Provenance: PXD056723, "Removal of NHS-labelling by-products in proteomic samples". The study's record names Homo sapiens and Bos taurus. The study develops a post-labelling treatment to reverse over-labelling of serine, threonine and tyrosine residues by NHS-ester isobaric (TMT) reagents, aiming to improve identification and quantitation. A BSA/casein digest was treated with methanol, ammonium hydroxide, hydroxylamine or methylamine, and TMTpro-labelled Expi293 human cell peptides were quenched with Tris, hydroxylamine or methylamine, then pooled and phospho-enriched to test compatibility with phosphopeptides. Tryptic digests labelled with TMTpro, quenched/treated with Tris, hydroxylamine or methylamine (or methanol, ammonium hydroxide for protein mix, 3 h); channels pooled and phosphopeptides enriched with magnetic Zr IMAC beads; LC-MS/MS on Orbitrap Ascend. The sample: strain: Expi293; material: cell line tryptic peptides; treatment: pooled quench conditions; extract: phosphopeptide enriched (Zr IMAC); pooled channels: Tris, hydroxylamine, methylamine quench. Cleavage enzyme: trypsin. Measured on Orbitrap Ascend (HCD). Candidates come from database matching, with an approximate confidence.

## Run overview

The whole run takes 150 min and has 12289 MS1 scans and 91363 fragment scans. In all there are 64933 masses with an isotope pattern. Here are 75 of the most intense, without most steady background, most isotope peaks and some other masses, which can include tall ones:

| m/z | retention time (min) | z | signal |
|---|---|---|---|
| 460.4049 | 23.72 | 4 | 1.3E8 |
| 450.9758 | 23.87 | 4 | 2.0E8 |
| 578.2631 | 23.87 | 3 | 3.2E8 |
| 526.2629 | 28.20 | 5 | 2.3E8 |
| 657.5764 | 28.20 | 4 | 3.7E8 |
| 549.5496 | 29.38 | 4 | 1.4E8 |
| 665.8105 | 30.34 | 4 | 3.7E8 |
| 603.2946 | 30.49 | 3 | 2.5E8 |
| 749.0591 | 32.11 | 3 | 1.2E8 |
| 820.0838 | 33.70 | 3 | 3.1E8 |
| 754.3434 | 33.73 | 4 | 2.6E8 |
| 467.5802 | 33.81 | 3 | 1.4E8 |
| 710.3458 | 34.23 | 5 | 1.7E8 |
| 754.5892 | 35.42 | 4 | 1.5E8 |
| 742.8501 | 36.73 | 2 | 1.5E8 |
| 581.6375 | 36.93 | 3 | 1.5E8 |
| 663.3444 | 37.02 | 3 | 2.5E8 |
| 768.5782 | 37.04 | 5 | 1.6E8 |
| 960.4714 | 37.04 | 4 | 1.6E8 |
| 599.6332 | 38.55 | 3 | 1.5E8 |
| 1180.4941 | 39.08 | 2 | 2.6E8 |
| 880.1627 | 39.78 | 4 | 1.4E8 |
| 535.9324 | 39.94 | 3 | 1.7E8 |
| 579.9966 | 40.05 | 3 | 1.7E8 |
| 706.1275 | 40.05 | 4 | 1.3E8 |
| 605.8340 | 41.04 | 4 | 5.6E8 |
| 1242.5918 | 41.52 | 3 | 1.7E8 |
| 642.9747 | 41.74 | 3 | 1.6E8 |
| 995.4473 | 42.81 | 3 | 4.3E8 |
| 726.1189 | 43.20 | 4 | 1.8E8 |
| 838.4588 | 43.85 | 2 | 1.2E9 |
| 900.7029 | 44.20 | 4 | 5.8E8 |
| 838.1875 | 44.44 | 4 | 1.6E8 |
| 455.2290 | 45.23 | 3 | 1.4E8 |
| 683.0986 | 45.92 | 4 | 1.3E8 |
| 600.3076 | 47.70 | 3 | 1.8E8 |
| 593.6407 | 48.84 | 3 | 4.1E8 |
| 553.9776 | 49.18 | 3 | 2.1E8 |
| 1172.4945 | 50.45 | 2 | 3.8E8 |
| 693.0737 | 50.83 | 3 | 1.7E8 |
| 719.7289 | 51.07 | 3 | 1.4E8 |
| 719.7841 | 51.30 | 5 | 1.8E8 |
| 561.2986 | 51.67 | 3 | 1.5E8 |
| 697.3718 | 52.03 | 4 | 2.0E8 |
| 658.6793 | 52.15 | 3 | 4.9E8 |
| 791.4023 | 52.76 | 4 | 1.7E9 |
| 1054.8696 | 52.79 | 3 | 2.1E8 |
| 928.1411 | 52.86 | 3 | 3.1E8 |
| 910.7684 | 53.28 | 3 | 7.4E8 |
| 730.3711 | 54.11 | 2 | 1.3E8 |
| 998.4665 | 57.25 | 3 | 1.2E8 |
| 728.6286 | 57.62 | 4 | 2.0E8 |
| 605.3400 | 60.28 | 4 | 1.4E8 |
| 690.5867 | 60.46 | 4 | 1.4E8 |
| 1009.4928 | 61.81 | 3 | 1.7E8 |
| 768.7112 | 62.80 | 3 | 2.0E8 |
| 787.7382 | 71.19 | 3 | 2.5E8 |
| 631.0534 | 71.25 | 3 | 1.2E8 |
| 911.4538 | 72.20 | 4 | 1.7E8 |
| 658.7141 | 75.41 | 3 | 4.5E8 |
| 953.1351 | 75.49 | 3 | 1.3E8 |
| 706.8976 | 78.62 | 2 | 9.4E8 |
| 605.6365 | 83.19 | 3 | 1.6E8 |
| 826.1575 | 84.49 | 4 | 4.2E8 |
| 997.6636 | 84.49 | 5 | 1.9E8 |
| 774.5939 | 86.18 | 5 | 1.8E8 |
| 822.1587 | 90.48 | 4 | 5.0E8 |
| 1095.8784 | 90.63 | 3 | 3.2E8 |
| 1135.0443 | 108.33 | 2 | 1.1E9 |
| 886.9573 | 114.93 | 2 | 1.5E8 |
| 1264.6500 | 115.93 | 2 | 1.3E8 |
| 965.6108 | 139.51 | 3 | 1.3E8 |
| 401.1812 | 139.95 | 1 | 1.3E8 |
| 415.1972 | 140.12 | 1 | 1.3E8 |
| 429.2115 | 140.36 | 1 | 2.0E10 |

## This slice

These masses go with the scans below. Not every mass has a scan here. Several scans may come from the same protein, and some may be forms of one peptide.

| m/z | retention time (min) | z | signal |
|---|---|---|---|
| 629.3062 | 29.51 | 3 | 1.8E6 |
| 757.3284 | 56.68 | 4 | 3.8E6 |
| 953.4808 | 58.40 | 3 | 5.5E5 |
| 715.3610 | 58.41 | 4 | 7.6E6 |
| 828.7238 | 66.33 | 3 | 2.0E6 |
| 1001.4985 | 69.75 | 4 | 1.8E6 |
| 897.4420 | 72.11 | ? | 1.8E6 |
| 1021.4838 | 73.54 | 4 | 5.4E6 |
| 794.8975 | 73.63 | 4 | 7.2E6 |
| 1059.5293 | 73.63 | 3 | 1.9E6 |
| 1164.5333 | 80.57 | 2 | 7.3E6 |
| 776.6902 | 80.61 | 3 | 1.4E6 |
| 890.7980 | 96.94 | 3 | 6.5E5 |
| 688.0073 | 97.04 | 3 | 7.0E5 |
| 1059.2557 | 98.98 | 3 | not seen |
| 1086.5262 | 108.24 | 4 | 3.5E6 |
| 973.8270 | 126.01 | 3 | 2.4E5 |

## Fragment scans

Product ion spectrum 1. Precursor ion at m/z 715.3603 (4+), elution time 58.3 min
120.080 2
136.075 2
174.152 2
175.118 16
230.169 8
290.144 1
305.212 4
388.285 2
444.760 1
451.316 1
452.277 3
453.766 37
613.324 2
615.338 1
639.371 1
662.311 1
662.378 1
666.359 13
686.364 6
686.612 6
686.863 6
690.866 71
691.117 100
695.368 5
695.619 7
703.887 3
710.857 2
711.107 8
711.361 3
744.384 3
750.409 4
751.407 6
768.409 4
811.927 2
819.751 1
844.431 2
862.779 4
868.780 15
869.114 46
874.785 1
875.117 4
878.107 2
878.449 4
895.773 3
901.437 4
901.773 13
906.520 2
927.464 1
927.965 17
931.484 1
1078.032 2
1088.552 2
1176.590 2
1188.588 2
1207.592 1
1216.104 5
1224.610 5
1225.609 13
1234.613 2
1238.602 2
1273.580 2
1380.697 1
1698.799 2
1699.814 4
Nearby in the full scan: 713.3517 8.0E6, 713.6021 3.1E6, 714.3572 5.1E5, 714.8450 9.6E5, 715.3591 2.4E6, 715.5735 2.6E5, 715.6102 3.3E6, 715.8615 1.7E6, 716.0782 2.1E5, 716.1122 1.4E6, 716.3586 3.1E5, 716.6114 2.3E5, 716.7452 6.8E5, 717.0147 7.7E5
Putative peptide: (tmtpro)-FYETK(tmtpro)EESYS(ph)PSK(tmtpro)DR (90%) or (tmtpro)-FYETK(tmtpro)EES(ph)YSPSK(tmtpro)DR (5%)
These differ only in where the modification sits.
Source protein: Remodeling and spacing factor 1 (RSF1, Q96T23)
What each peak is under the best match: {"y1": 175.118, "y2": 290.144, "y5": 906.520, "y5^2": 453.766, "y8^2": 662.311, "b1": 452.277, "b2": 615.338, "b3": 744.384, "b5^2": 639.371, "b6^2": 703.887, "b7^2": 768.409, "b8^2": 811.927, "y5-H2O^2": 444.760, "y8-H3PO4^2": 613.324, "b6-NH3^2": 695.368, "b10-H3PO4^2": 927.965, "precursor-H3PO4^4": 690.866, "precursor-H2O^4": 710.857, "precursor-NH3^4": 711.107, "imm(F)": 120.080, "imm(Y)": 136.075, "intact tag": 305.212, "precursor-H3PO4^4 M+1": 691.117, "precursor-NH3^4 M+1": 711.361}

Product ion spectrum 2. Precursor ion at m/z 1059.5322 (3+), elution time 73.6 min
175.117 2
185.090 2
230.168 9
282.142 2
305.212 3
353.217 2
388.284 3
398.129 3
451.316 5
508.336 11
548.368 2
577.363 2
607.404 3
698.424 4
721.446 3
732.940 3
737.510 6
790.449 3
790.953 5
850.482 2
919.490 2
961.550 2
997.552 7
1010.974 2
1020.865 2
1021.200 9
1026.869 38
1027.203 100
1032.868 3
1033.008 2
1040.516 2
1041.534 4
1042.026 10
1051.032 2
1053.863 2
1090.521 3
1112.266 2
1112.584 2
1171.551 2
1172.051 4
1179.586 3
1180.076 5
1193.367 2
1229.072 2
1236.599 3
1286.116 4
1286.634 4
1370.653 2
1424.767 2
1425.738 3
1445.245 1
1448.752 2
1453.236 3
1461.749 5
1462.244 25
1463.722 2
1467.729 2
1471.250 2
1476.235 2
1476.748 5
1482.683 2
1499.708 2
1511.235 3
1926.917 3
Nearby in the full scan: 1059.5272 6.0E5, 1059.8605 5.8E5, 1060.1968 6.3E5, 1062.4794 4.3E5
Putative peptide: (tmtpro)-K(tmtpro)PYRIES(ph)DEEEDFENVGK(tmtpro) (99%)
Source protein: Remodeling and spacing factor 1 (RSF1, Q96T23)
What each peak is: {"y1": 451.316, "y2": 508.336, "y3": 607.404, "y4": 721.446, "y5": 850.482, "y6": 997.552, "y7": 1112.584, "y9": 1370.653, "y10": 1499.708, "b1": 737.510, "b4^2": 577.363, "b6^2": 698.424, "b11^2": 1033.008, "b12^2": 1090.521, "y10-NH3": 1482.683, "y17-H3PO4^2": 1171.551, "b7-H3PO4^2": 732.940, "b8-H3PO4^2": 790.449, "b10-H3PO4^2": 919.490, "b12-H3PO4^2": 1041.534, "b14-H3PO4^2": 1179.586, "b15-H3PO4^2": 1236.599, "b16-H3PO4^2": 1286.116, "precursor-H3PO4^3": 1026.869, "precursor-NH3^3": 1053.863, "intact tag": 305.212, "b8-H3PO4^2 M+1": 790.953, "precursor-H3PO4^3 M+1": 1027.203, "y17-H3PO4^2 M+1": 1172.051}

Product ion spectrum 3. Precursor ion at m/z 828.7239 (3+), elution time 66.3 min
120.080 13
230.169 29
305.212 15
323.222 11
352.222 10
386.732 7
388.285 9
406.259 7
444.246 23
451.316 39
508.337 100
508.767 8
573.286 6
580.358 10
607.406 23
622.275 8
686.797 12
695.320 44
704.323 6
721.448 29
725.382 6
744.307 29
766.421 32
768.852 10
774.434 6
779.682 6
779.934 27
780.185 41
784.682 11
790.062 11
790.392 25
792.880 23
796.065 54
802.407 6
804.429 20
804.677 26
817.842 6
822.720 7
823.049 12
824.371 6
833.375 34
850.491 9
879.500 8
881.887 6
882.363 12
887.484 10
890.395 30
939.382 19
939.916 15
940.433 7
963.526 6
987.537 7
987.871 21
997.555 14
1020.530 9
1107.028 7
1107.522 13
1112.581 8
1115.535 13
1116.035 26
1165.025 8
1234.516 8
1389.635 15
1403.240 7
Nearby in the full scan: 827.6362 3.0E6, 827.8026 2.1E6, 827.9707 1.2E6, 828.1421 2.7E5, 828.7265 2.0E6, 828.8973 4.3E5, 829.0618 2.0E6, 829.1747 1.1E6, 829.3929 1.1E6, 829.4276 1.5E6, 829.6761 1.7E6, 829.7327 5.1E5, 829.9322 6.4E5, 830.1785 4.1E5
Against scan 2, the neutral mass is about 692.42 Da lighter. Shared peaks include scan 2's y1, y2, y3, y4, y5, y6 and y7. Moved by the same mass, divided by the ion's charge: scan 2's b11^2 to 686.797 (b8^2 here), b12^2 to 744.307 (b9^2 here).
Putative peptide: (tmtpro)-RIES(ph)DEEEDFENVGK(tmtpro) (99%)
Source protein: Remodeling and spacing factor 1 (RSF1, Q96T23)
What each peak is: {"y1": 451.316, "y2": 508.337, "y3": 607.406, "y4": 721.448, "y5": 850.491, "y6": 997.555, "y7": 1112.581, "b3^2": 352.222, "b7^2": 622.275, "b8^2": 686.797, "b9^2": 744.307, "b10^2": 817.842, "b11^2": 882.363, "b12^2": 939.382, "b4-H3PO4^2": 386.732, "b5-H3PO4": 887.484, "b5-H3PO4^2": 444.246, "b6-H3PO4^2": 508.767, "b7-H3PO4^2": 573.286, "b9-H3PO4": 1389.635, "b9-H3PO4^2": 695.320, "b10-H3PO4^2": 768.852, "b11-H3PO4^2": 833.375, "b12-H3PO4^2": 890.395, "precursor-H3PO4^3": 796.065, "precursor-H2O^3": 822.720, "precursor-NH3^3": 823.049, "imm(F)": 120.080, "intact tag": 305.212}

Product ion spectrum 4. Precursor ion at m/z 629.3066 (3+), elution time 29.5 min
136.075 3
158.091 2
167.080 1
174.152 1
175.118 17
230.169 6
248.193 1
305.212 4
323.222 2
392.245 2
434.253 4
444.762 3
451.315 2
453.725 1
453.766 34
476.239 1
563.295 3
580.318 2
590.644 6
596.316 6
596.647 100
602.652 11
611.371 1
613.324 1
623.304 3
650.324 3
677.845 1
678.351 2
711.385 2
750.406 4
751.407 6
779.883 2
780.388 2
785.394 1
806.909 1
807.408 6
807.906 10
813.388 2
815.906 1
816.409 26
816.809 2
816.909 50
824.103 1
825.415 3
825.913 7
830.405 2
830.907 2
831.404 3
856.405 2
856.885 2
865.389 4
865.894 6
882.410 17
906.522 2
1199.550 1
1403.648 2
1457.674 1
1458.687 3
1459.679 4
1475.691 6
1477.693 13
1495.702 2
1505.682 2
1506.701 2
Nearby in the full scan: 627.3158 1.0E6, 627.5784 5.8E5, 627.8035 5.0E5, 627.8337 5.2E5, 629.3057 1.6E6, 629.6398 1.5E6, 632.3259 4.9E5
Compared with scan 1, this peptide measures about 972.51 Da lighter. Shared peaks include that scan's y1, y5 and y5^2.
Putative peptide: (tmtpro)-EESYS(ph)PSK(tmtpro)DR (99%)
Source protein: Remodeling and spacing factor 1 (RSF1, Q96T23)
What each peak is: {"y1": 175.118, "y5": 906.522, "y5^2": 453.766, "b1": 434.253, "b2": 563.295, "b3": 650.324, "b4": 813.388, "b9^2": 856.405, "y1-NH3": 158.091, "y5-H2O^2": 444.762, "y8-H3PO4^2": 613.324, "y9-H3PO4^2": 677.845, "b5-H3PO4": 882.410, "b9-H3PO4^2": 807.408, "a4": 785.394, "precursor-H3PO4^3": 596.647, "precursor-H2O^3": 623.304, "imm(Y)": 136.075, "intact tag": 305.212, "y9-H3PO4^2 M+1": 678.351, "b9-H3PO4^2 M+1": 807.906}

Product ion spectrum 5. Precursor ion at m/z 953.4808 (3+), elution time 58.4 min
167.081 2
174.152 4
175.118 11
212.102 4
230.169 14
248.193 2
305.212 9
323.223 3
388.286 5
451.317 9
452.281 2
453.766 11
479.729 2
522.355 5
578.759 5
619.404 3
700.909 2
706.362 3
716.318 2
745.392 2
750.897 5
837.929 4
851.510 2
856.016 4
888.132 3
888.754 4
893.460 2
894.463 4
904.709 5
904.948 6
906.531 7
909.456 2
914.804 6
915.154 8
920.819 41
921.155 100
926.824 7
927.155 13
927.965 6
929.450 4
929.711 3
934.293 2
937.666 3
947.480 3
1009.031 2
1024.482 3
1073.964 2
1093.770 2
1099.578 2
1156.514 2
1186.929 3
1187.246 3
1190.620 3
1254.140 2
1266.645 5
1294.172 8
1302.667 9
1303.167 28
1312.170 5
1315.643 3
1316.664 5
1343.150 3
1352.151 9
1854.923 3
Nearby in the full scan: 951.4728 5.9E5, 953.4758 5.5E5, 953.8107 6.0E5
The same neutral mass as scan 1, in a different charge state and at about the same time. Shared peaks include that scan's b1, y1, y5 and y5^2.
Putative peptide: (tmtpro)-FYETK(tmtpro)EESYS(ph)PSK(tmtpro)DR (85%) or another sequence or form (15%)
Source protein: Remodeling and spacing factor 1 (RSF1, Q96T23)
What each peak is: {"y1": 175.118, "y5": 906.531, "y5^2": 453.766, "b1": 452.281, "b9^2": 893.460, "y12-H3PO4^2": 1009.031, "b10-H3PO4": 1854.923, "b10-H3PO4^2": 927.965, "precursor-H3PO4^3": 920.819, "precursor-H2O^3": 947.480, "intact tag": 305.212, "precursor-H3PO4^3 M+1": 921.155}

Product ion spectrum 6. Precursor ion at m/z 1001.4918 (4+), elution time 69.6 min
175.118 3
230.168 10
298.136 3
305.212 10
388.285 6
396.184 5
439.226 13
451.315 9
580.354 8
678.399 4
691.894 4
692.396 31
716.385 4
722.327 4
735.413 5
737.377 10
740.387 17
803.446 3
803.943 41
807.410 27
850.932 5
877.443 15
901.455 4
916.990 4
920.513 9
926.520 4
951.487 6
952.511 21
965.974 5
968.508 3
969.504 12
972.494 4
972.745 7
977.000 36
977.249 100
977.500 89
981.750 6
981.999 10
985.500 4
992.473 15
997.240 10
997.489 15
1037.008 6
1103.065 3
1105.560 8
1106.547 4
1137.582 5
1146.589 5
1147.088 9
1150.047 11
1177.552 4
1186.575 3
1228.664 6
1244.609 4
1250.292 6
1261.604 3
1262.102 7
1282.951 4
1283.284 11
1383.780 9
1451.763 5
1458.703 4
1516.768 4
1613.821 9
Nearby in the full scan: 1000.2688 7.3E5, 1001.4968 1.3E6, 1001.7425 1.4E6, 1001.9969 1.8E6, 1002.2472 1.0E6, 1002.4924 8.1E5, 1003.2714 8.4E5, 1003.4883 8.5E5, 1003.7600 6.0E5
Putative peptide: (tmtpro)-STLESEK(tmtpro)PGS(ph)PEAAETSPPSNIIDHC(cam)EK(tmtpro) (99%)
Source protein: Remodeling and spacing factor 1 (RSF1, Q96T23)
What each peak is: {"y1": 451.315, "y2": 580.354, "y3": 740.387, "y4": 877.443, "y4^2": 439.226, "y5": 992.473, "y6": 1105.560, "y10": 1516.768, "y11": 1613.821, "y11^2": 807.410, "y12^2": 850.932, "y18^2": 1150.047, "b4": 735.413, "b6": 951.487, "b7": 1383.780, "b7^2": 692.396, "b11^2": 901.455, "b12^2": 965.974, "b14^2": 1037.008, "y21-H3PO4^2": 1261.604, "b10-H3PO4^2": 803.943, "b12-H3PO4^2": 916.990, "b13-H3PO4^2": 952.511, "b16-H3PO4^2": 1103.065, "b17-H3PO4^2": 1146.589, "b17-H2O^2": 1186.575, "precursor-H3PO4^4": 977.000, "precursor-NH3^4": 997.240, "int(PEA)": 298.136, "int(PPSN)": 396.184, "intact tag": 305.212, "precursor-H3PO4^4 M+1": 977.249, "precursor-H3PO4^4 M+2": 977.500, "precursor-NH3^4 M+1": 997.489, "b17-H3PO4^2 M+1": 1147.088, "y21-H3PO4^2 M+1": 1262.102}

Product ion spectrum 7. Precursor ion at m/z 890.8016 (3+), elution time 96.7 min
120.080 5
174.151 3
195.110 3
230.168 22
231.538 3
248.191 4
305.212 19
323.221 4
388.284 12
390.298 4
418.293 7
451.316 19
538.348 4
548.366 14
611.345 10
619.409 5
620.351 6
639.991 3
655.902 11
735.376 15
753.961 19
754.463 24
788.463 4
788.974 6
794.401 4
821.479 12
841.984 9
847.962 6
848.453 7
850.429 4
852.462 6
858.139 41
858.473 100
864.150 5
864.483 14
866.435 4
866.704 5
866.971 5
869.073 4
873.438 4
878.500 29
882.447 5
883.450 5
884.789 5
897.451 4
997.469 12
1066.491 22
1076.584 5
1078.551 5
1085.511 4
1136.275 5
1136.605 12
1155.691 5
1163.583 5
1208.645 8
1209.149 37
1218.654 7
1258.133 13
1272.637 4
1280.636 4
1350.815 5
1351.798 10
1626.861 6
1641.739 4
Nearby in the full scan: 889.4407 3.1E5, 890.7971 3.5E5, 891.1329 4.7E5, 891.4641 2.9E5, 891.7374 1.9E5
Putative peptide: (tmtpro)-LSDDFDS(ph)PVK(tmtpro)GPLC(cam)K(tmtpro) (99%)
Source protein: Remodeling and spacing factor 1 (RSF1, Q96T23)
What each peak is: {"y1": 451.316, "y2": 611.345, "y4": 821.479, "y5": 878.500, "y6^2": 655.902, "y8^2": 753.961, "b1": 418.293, "b3": 620.351, "b4": 735.376, "b5": 882.447, "b6": 997.469, "b7-H3PO4": 1066.491, "b10-H3PO4^2": 847.962, "a1": 390.298, "precursor-H3PO4^3": 858.139, "precursor-H2O^3": 884.789, "imm(F)": 120.080, "intact tag": 305.212, "y8^2 M+1": 754.463, "precursor-H3PO4^3 M+1": 858.473, "b5 M+1": 883.450}

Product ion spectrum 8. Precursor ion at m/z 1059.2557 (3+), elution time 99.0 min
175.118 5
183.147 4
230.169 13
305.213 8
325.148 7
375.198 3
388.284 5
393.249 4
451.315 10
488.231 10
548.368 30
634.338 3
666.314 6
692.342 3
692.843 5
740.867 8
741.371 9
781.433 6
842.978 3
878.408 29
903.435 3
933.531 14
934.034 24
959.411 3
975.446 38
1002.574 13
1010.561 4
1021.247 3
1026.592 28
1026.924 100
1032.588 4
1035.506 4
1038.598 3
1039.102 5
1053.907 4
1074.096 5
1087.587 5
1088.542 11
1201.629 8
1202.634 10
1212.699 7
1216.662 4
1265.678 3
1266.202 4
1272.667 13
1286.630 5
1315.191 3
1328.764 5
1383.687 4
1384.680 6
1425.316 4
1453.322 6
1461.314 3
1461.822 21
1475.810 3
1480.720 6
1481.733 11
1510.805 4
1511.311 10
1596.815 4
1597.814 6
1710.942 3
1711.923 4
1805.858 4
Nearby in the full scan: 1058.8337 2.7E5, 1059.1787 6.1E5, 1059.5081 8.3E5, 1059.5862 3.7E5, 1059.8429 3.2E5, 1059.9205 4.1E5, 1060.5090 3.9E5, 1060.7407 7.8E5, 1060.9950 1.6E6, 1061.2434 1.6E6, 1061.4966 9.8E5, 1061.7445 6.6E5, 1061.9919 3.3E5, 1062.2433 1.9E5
Putative peptide: (tmtpro)-TFLDK(tmtpro)DAQRLS(ph)PIPEEVPK(tmtpro) (90%)
Source protein: Remodeling and spacing factor 1 (RSF1, Q96T23)
What each peak is: {"y1": 451.315, "y2": 548.368, "y6": 1002.574, "y8": 1212.699, "b4": 781.433, "b6": 1328.764, "b13^2": 1087.587, "b11-H3PO4^2": 933.531, "b13-H3PO4^2": 1038.598, "precursor-H3PO4^3": 1026.592, "intact tag": 305.213, "b11-H3PO4^2 M+1": 934.034, "b13-H3PO4^2 M+1": 1039.102}

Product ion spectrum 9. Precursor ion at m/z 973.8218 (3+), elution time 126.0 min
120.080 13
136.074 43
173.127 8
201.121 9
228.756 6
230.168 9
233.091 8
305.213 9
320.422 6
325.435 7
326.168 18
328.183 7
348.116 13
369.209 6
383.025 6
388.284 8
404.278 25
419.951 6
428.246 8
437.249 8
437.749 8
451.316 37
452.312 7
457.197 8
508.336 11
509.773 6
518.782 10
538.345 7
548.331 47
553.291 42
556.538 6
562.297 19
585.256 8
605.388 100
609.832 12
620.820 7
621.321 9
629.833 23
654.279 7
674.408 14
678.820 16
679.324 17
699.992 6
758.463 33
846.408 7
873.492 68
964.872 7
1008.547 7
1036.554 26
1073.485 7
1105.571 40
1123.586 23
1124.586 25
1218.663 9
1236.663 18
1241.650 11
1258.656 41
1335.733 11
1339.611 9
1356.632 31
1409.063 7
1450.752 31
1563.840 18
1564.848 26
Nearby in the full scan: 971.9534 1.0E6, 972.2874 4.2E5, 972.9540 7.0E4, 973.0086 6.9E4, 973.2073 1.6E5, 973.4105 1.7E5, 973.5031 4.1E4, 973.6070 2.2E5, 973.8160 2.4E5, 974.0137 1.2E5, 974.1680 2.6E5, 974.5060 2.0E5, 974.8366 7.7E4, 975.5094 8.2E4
Putative peptide: (tmtpro)-VGSPLDYSLVDLPSTNGQS(ph)PGK(tmtpro) (98%)
Source protein: Remodeling and spacing factor 1 (RSF1, Q96T23)
What each peak is: {"y1": 451.316, "y2": 508.336, "y3": 605.388, "y10": 1356.632, "y10^2": 678.820, "b1": 404.278, "b3": 548.331, "b5": 758.463, "b6": 873.492, "b7": 1036.554, "b8": 1123.586, "b9": 1236.663, "b10": 1335.733, "b11": 1450.752, "b12": 1563.840, "y4-H3PO4": 674.408, "y10-H3PO4": 1258.656, "y10-NH3": 1339.611, "y10-H3PO4^2": 629.833, "b8-H2O": 1105.571, "b9-H2O": 1218.663, "int(SL-CO)": 173.127, "int(SL)": 201.121, "int(PLD)": 326.168, "int(LVD)": 328.183, "int(PSTNG)": 457.197, "int(PSTNGQ)": 585.256, "imm(Y)": 136.074, "intact tag": 305.213, "y10^2 M+1": 679.324, "b8 M+1": 1124.586, "b12 M+1": 1564.848}

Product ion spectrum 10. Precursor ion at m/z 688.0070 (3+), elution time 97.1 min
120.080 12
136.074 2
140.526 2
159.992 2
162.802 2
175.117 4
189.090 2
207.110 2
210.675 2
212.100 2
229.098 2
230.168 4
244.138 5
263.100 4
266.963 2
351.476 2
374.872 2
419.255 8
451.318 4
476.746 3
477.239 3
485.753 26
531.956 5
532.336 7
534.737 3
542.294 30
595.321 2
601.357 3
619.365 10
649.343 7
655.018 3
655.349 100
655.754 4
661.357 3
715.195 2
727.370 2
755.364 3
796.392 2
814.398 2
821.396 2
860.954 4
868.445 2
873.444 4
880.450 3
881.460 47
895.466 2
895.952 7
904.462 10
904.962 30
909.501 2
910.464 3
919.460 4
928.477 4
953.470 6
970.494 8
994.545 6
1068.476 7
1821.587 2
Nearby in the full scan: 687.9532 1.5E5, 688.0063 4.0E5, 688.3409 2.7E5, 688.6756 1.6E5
Putative peptide: (tmtpro)-NLSFDIPTGSLRDS(ph)R (98%)
Source protein: Intermembrane lipid transfer protein VPS13D (VPS13D, Q5THJ4)
What each peak is: {"y1": 175.117, "y9": 1068.476, "y9^2": 534.737, "b1": 419.255, "b2": 532.336, "b3": 619.365, "b5": 881.460, "b6": 994.545, "b13^2": 860.954, "y2-H3PO4": 244.138, "y8-H3PO4": 873.444, "y9-H3PO4": 970.494, "y9-H3PO4^2": 485.753, "y10-H3PO4^2": 542.294, "b3-H2O": 601.357, "b14-H3PO4^2": 895.466, "precursor-H3PO4^3": 655.349, "int(FD)": 263.100, "imm(F)": 120.080}

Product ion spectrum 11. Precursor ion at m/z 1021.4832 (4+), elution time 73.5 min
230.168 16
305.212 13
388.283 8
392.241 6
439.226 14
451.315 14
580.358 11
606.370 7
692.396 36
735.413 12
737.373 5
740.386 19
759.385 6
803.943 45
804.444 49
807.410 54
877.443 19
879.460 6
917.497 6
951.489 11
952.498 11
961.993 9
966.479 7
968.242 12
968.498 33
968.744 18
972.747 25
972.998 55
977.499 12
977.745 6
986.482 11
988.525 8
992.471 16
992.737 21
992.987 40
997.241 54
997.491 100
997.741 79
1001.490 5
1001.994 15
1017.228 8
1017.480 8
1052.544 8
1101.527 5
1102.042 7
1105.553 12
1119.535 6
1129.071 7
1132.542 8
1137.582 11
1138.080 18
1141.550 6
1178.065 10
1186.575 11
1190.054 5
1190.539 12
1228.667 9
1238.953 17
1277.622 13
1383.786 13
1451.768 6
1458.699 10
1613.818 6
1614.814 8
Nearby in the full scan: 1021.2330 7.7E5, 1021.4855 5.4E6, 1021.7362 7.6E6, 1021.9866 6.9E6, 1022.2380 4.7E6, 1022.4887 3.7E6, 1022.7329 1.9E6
Relative to scan 6, the neutral mass is about 79.97 Da heavier. Shared peaks include scan 6's y2, y3, y4, y4^2, y5, y6, y11 and y11^2.
Putative peptide: (tmtpro)-STLESEK(tmtpro)PGS(ph)PEAAETS(ph)PPSNIIDHC(cam)EK(tmtpro) (95%) or (tmtpro)-STLESEK(tmtpro)PGS(ph)PEAAET(ph)SPPSNIIDHC(cam)EK(tmtpro) (5%)
These differ only in where the modification sits.
Source protein: Remodeling and spacing factor 1 (RSF1, Q96T23)
What each peak is under the best match: {"y1": 451.315, "y2": 580.358, "y3": 740.386, "y4": 877.443, "y4^2": 439.226, "y5": 992.471, "y6": 1105.553, "y11": 1613.818, "y11^2": 807.410, "b1": 392.241, "b3": 606.370, "b4": 735.413, "b6": 951.489, "b7": 1383.786, "b7^2": 692.396, "b13^2": 1001.490, "b15^2": 1101.527, "b10-H3PO4^2": 803.943, "b13-NH3^2": 992.987, "b15-H3PO4^2": 1052.544, "b17-H3PO4^2": 1186.575, "precursor-NH3^4": 1017.228, "intact tag": 305.212, "b10-H3PO4^2 M+1": 804.444, "b6 M+1": 952.498, "precursor-NH3^4 M+1": 1017.480, "y11 M+1": 1614.814}

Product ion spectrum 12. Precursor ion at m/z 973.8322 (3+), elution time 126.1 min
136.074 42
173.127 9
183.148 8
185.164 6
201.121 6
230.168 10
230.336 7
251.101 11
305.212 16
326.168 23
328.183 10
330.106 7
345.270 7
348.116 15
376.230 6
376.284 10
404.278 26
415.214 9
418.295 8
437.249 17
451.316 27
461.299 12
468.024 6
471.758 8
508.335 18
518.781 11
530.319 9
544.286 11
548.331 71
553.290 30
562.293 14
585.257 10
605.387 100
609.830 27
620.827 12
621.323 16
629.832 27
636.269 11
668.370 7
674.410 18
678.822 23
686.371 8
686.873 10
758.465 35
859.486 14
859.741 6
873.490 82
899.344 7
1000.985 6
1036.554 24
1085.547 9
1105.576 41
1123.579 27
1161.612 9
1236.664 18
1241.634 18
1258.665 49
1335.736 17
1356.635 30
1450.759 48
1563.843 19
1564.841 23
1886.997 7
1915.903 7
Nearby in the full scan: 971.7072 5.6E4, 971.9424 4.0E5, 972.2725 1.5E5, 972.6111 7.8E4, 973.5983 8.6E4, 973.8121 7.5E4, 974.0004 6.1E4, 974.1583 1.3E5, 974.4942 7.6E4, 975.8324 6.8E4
The same precursor as scan 9 and at about the same time. The peaks in common include that scan's b10, b11, b12, y1, y2, y3, y10 and y10^2.
Putative peptide: (tmtpro)-VGSPLDYSLVDLPSTNGQS(ph)PGK(tmtpro) (99%)
Source protein: Remodeling and spacing factor 1 (RSF1, Q96T23)
What each peak is: {"y1": 451.316, "y2": 508.335, "y3": 605.387, "y10": 1356.635, "y10^2": 678.822, "b1": 404.278, "b2": 461.299, "b3": 548.331, "b5": 758.465, "b6": 873.490, "b7": 1036.554, "b8": 1123.579, "b9": 1236.664, "b10": 1335.736, "b11": 1450.759, "b12": 1563.843, "y4-H3PO4": 674.410, "y6-H3PO4": 859.486, "y9-H3PO4": 1161.612, "y10-H3PO4": 1258.665, "y10-H3PO4^2": 629.832, "y11-H3PO4^2": 686.371, "b3-H2O": 530.319, "b8-H2O": 1105.576, "a1": 376.284, "int(SL-CO)": 173.127, "int(SL)": 201.121, "int(YS)": 251.101, "int(PLD)": 326.168, "int(LVD)": 328.183, "int(SLVD)": 415.214, "int(PSTNGQ)": 585.257, "imm(Y)": 136.074, "intact tag": 305.212, "y11-H3PO4^2 M+1": 686.873, "b12 M+1": 1564.841}

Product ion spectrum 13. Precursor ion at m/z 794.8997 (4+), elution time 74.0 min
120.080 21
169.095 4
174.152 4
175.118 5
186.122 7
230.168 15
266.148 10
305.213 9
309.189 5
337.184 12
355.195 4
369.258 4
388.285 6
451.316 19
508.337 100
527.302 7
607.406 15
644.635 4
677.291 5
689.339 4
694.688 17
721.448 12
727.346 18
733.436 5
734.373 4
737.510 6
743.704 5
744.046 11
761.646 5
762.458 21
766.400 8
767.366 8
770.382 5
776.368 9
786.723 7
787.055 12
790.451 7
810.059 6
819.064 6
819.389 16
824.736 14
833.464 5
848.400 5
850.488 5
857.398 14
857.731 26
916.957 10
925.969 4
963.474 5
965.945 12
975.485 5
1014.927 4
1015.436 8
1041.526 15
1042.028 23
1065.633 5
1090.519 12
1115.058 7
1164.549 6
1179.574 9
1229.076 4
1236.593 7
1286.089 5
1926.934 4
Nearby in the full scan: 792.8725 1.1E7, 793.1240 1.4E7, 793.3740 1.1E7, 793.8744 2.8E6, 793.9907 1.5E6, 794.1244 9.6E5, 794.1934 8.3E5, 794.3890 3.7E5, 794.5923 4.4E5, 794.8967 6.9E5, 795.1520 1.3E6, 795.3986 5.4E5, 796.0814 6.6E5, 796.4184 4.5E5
The same neutral mass as scan 2, in a different charge state and at about the same time. Recurring here: scan 2's b1, b12^2, y1, y2, y3, y4 and y5.
Putative peptide: (tmtpro)-K(tmtpro)PYRIES(ph)DEEEDFENVGK(tmtpro) (90%)
Source protein: Remodeling and spacing factor 1 (RSF1, Q96T23)
What each peak is: {"y1": 451.316, "y2": 508.337, "y3": 607.406, "y4": 721.448, "y5": 850.488, "b1": 737.510, "b1^2": 369.258, "b12^2": 1090.519, "b12^3": 727.346, "b13^3": 776.368, "b14^3": 819.389, "b15^3": 857.398, "y5-NH3": 833.464, "b8-H3PO4^2": 790.451, "b12-H3PO4^2": 1041.526, "b13-H3PO4^2": 1115.058, "b14-H3PO4^2": 1179.574, "b15-H3PO4^2": 1236.593, "imm(F)": 120.080, "intact tag": 305.213, "b15^3 M+1": 857.731, "b12-H3PO4^2 M+1": 1042.028}

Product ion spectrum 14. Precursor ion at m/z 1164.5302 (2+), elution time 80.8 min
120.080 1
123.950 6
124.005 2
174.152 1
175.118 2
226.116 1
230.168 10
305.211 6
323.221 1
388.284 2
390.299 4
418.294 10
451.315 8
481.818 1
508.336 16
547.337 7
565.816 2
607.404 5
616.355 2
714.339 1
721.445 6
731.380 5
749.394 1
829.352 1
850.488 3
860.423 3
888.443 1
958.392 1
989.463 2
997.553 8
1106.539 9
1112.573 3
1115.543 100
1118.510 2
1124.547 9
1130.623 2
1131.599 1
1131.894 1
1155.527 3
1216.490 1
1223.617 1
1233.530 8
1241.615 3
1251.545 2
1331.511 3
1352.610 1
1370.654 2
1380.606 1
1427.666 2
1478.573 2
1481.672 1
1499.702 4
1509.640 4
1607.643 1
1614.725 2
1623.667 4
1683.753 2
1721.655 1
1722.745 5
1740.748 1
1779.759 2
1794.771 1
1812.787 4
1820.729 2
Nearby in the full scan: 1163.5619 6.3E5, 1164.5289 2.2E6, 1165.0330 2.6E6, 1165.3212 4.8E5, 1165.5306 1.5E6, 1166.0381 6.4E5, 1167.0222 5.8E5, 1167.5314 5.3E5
Relative to scan 3, this peptide measures about 156.10 Da lighter. The peaks in common include that scan's y1, y2, y3, y4, y5, y6 and y7.
Putative peptide: (tmtpro)-IES(ph)DEEEDFENVGK(tmtpro) (99%)
Source protein: Remodeling and spacing factor 1 (RSF1, Q96T23)
What each peak is: {"y1": 451.315, "y2": 508.336, "y3": 607.404, "y4": 721.445, "y5": 850.488, "y6": 997.553, "y7": 1112.573, "y8": 1241.615, "y9": 1370.654, "y10": 1499.702, "y11": 1614.725, "b1": 418.294, "b2": 547.337, "b3": 714.339, "b4": 829.352, "b5": 958.392, "b7": 1216.490, "b8": 1331.511, "b9": 1478.573, "b11": 1721.655, "b12": 1820.729, "y8-H2O": 1223.617, "y10-H2O": 1481.672, "y12-H3PO4": 1683.753, "y13-H3PO4": 1812.787, "b3-H3PO4": 616.355, "b4-H3PO4": 731.380, "b5-H3PO4": 860.423, "b6-H3PO4": 989.463, "b7-H3PO4": 1118.510, "b8-H3PO4": 1233.530, "b9-H3PO4": 1380.606, "b10-H3PO4": 1509.640, "b11-H3PO4": 1623.667, "b12-H3PO4": 1722.745, "b13-H3PO4": 1779.759, "a1": 390.299, "precursor-H3PO4^2": 1115.543, "precursor-H2O^2": 1155.527, "imm(F)": 120.080, "intact tag": 305.211}

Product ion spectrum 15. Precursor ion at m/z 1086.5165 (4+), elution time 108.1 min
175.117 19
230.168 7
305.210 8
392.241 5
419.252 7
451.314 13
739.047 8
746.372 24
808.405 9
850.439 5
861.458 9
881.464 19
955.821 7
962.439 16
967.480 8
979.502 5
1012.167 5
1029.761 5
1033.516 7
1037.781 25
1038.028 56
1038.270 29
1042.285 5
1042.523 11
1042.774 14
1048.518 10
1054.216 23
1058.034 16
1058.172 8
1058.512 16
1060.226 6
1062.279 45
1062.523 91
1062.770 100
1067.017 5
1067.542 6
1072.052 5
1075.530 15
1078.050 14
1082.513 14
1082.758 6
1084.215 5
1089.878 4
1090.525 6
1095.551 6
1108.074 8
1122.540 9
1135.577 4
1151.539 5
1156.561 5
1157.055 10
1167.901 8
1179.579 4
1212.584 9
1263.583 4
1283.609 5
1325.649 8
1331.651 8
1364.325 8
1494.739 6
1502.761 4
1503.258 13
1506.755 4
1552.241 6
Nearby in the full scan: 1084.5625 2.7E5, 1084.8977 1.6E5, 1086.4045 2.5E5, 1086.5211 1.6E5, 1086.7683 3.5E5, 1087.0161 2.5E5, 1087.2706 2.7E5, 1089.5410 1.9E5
Putative peptide: (tmtpro)-NLSFDIPTGS(ph)LRDSRAQS(ph)PVSGPNVAHLTDGATLNDR (30%) or (tmtpro)-NLSFDIPTGSLRDS(ph)RAQS(ph)PVSGPNVAHLTDGATLNDR (30%) or (tmtpro)-NLSFDIPT(ph)GSLRDSRAQS(ph)PVSGPNVAHLTDGATLNDR (15%) or another sequence or form (25%)
These differ only in where the modification sits.
Source protein: Intermembrane lipid transfer protein VPS13D (VPS13D, Q5THJ4), if the peptide is right
What each peak is under the best match: {"y1": 175.117, "y7": 746.372, "y9": 962.439, "y10": 1075.530, "y11": 1212.584, "y12": 1283.609, "y19^2": 967.480, "b1": 419.252, "b5": 881.464, "b16^2": 1058.034, "y10-NH3": 1058.512, "y23-H3PO4^2": 1179.579, "y24-NH3^2": 1263.583, "b18-H3PO4^2": 1156.561, "intact tag": 305.210, "b18-H3PO4^2 M+1": 1157.055}

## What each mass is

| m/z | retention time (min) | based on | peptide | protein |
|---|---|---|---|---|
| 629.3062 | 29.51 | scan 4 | (tmtpro)-EESYS(ph)PSK(tmtpro)DR | RSF1 |
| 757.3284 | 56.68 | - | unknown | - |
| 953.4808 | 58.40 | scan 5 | (tmtpro)-FYETK(tmtpro)EESYS(ph)PSK(tmtpro)DR | RSF1 |
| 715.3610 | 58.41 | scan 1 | (tmtpro)-FYETK(tmtpro)EESYS(ph)PSK(tmtpro)DR (site uncertain) | RSF1 |
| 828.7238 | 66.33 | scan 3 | (tmtpro)-RIES(ph)DEEEDFENVGK(tmtpro) | RSF1 |
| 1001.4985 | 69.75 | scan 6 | (tmtpro)-STLESEK(tmtpro)PGS(ph)PEAAETSPPSNIIDHC(cam)EK(tmtpro) | RSF1 |
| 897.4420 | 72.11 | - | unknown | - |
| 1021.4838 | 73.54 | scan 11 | (tmtpro)-STLESEK(tmtpro)PGS(ph)PEAAETS(ph)PPSNIIDHC(cam)EK(tmtpro) (site uncertain) | RSF1 |
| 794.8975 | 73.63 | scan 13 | (tmtpro)-K(tmtpro)PYRIES(ph)DEEEDFENVGK(tmtpro) | RSF1 |
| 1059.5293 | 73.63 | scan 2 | (tmtpro)-K(tmtpro)PYRIES(ph)DEEEDFENVGK(tmtpro) | RSF1 |
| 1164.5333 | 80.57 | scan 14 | (tmtpro)-IES(ph)DEEEDFENVGK(tmtpro) | RSF1 |
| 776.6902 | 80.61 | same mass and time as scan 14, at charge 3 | (tmtpro)-IES(ph)DEEEDFENVGK(tmtpro) | RSF1 |
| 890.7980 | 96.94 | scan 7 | (tmtpro)-LSDDFDS(ph)PVK(tmtpro)GPLC(cam)K(tmtpro) | RSF1 |
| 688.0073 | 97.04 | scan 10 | (tmtpro)-NLSFDIPTGSLRDS(ph)R | VPS13D |
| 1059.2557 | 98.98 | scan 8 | (tmtpro)-TFLDK(tmtpro)DAQRLS(ph)PIPEEVPK(tmtpro) | RSF1 |
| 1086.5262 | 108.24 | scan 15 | (tmtpro)-NLSFDIPTGS(ph)LRDSRAQS(ph)PVSGPNVAHLTDGATLNDR (only a guess) | VPS13D, if the peptide is right |
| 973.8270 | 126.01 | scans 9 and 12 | (tmtpro)-VGSPLDYSLVDLPSTNGQS(ph)PGK(tmtpro) | RSF1 |

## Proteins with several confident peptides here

- Scans 1, 2, 3, 4, 5, 6, 7, 8, 9, 11, 12, 13 and 14: 9 peptides of Remodeling and spacing factor 1 (RSF1, Q96T23). These scans cover residues 391-405, 464-478, 594-640 and 1339-1378 of its 1441 residues.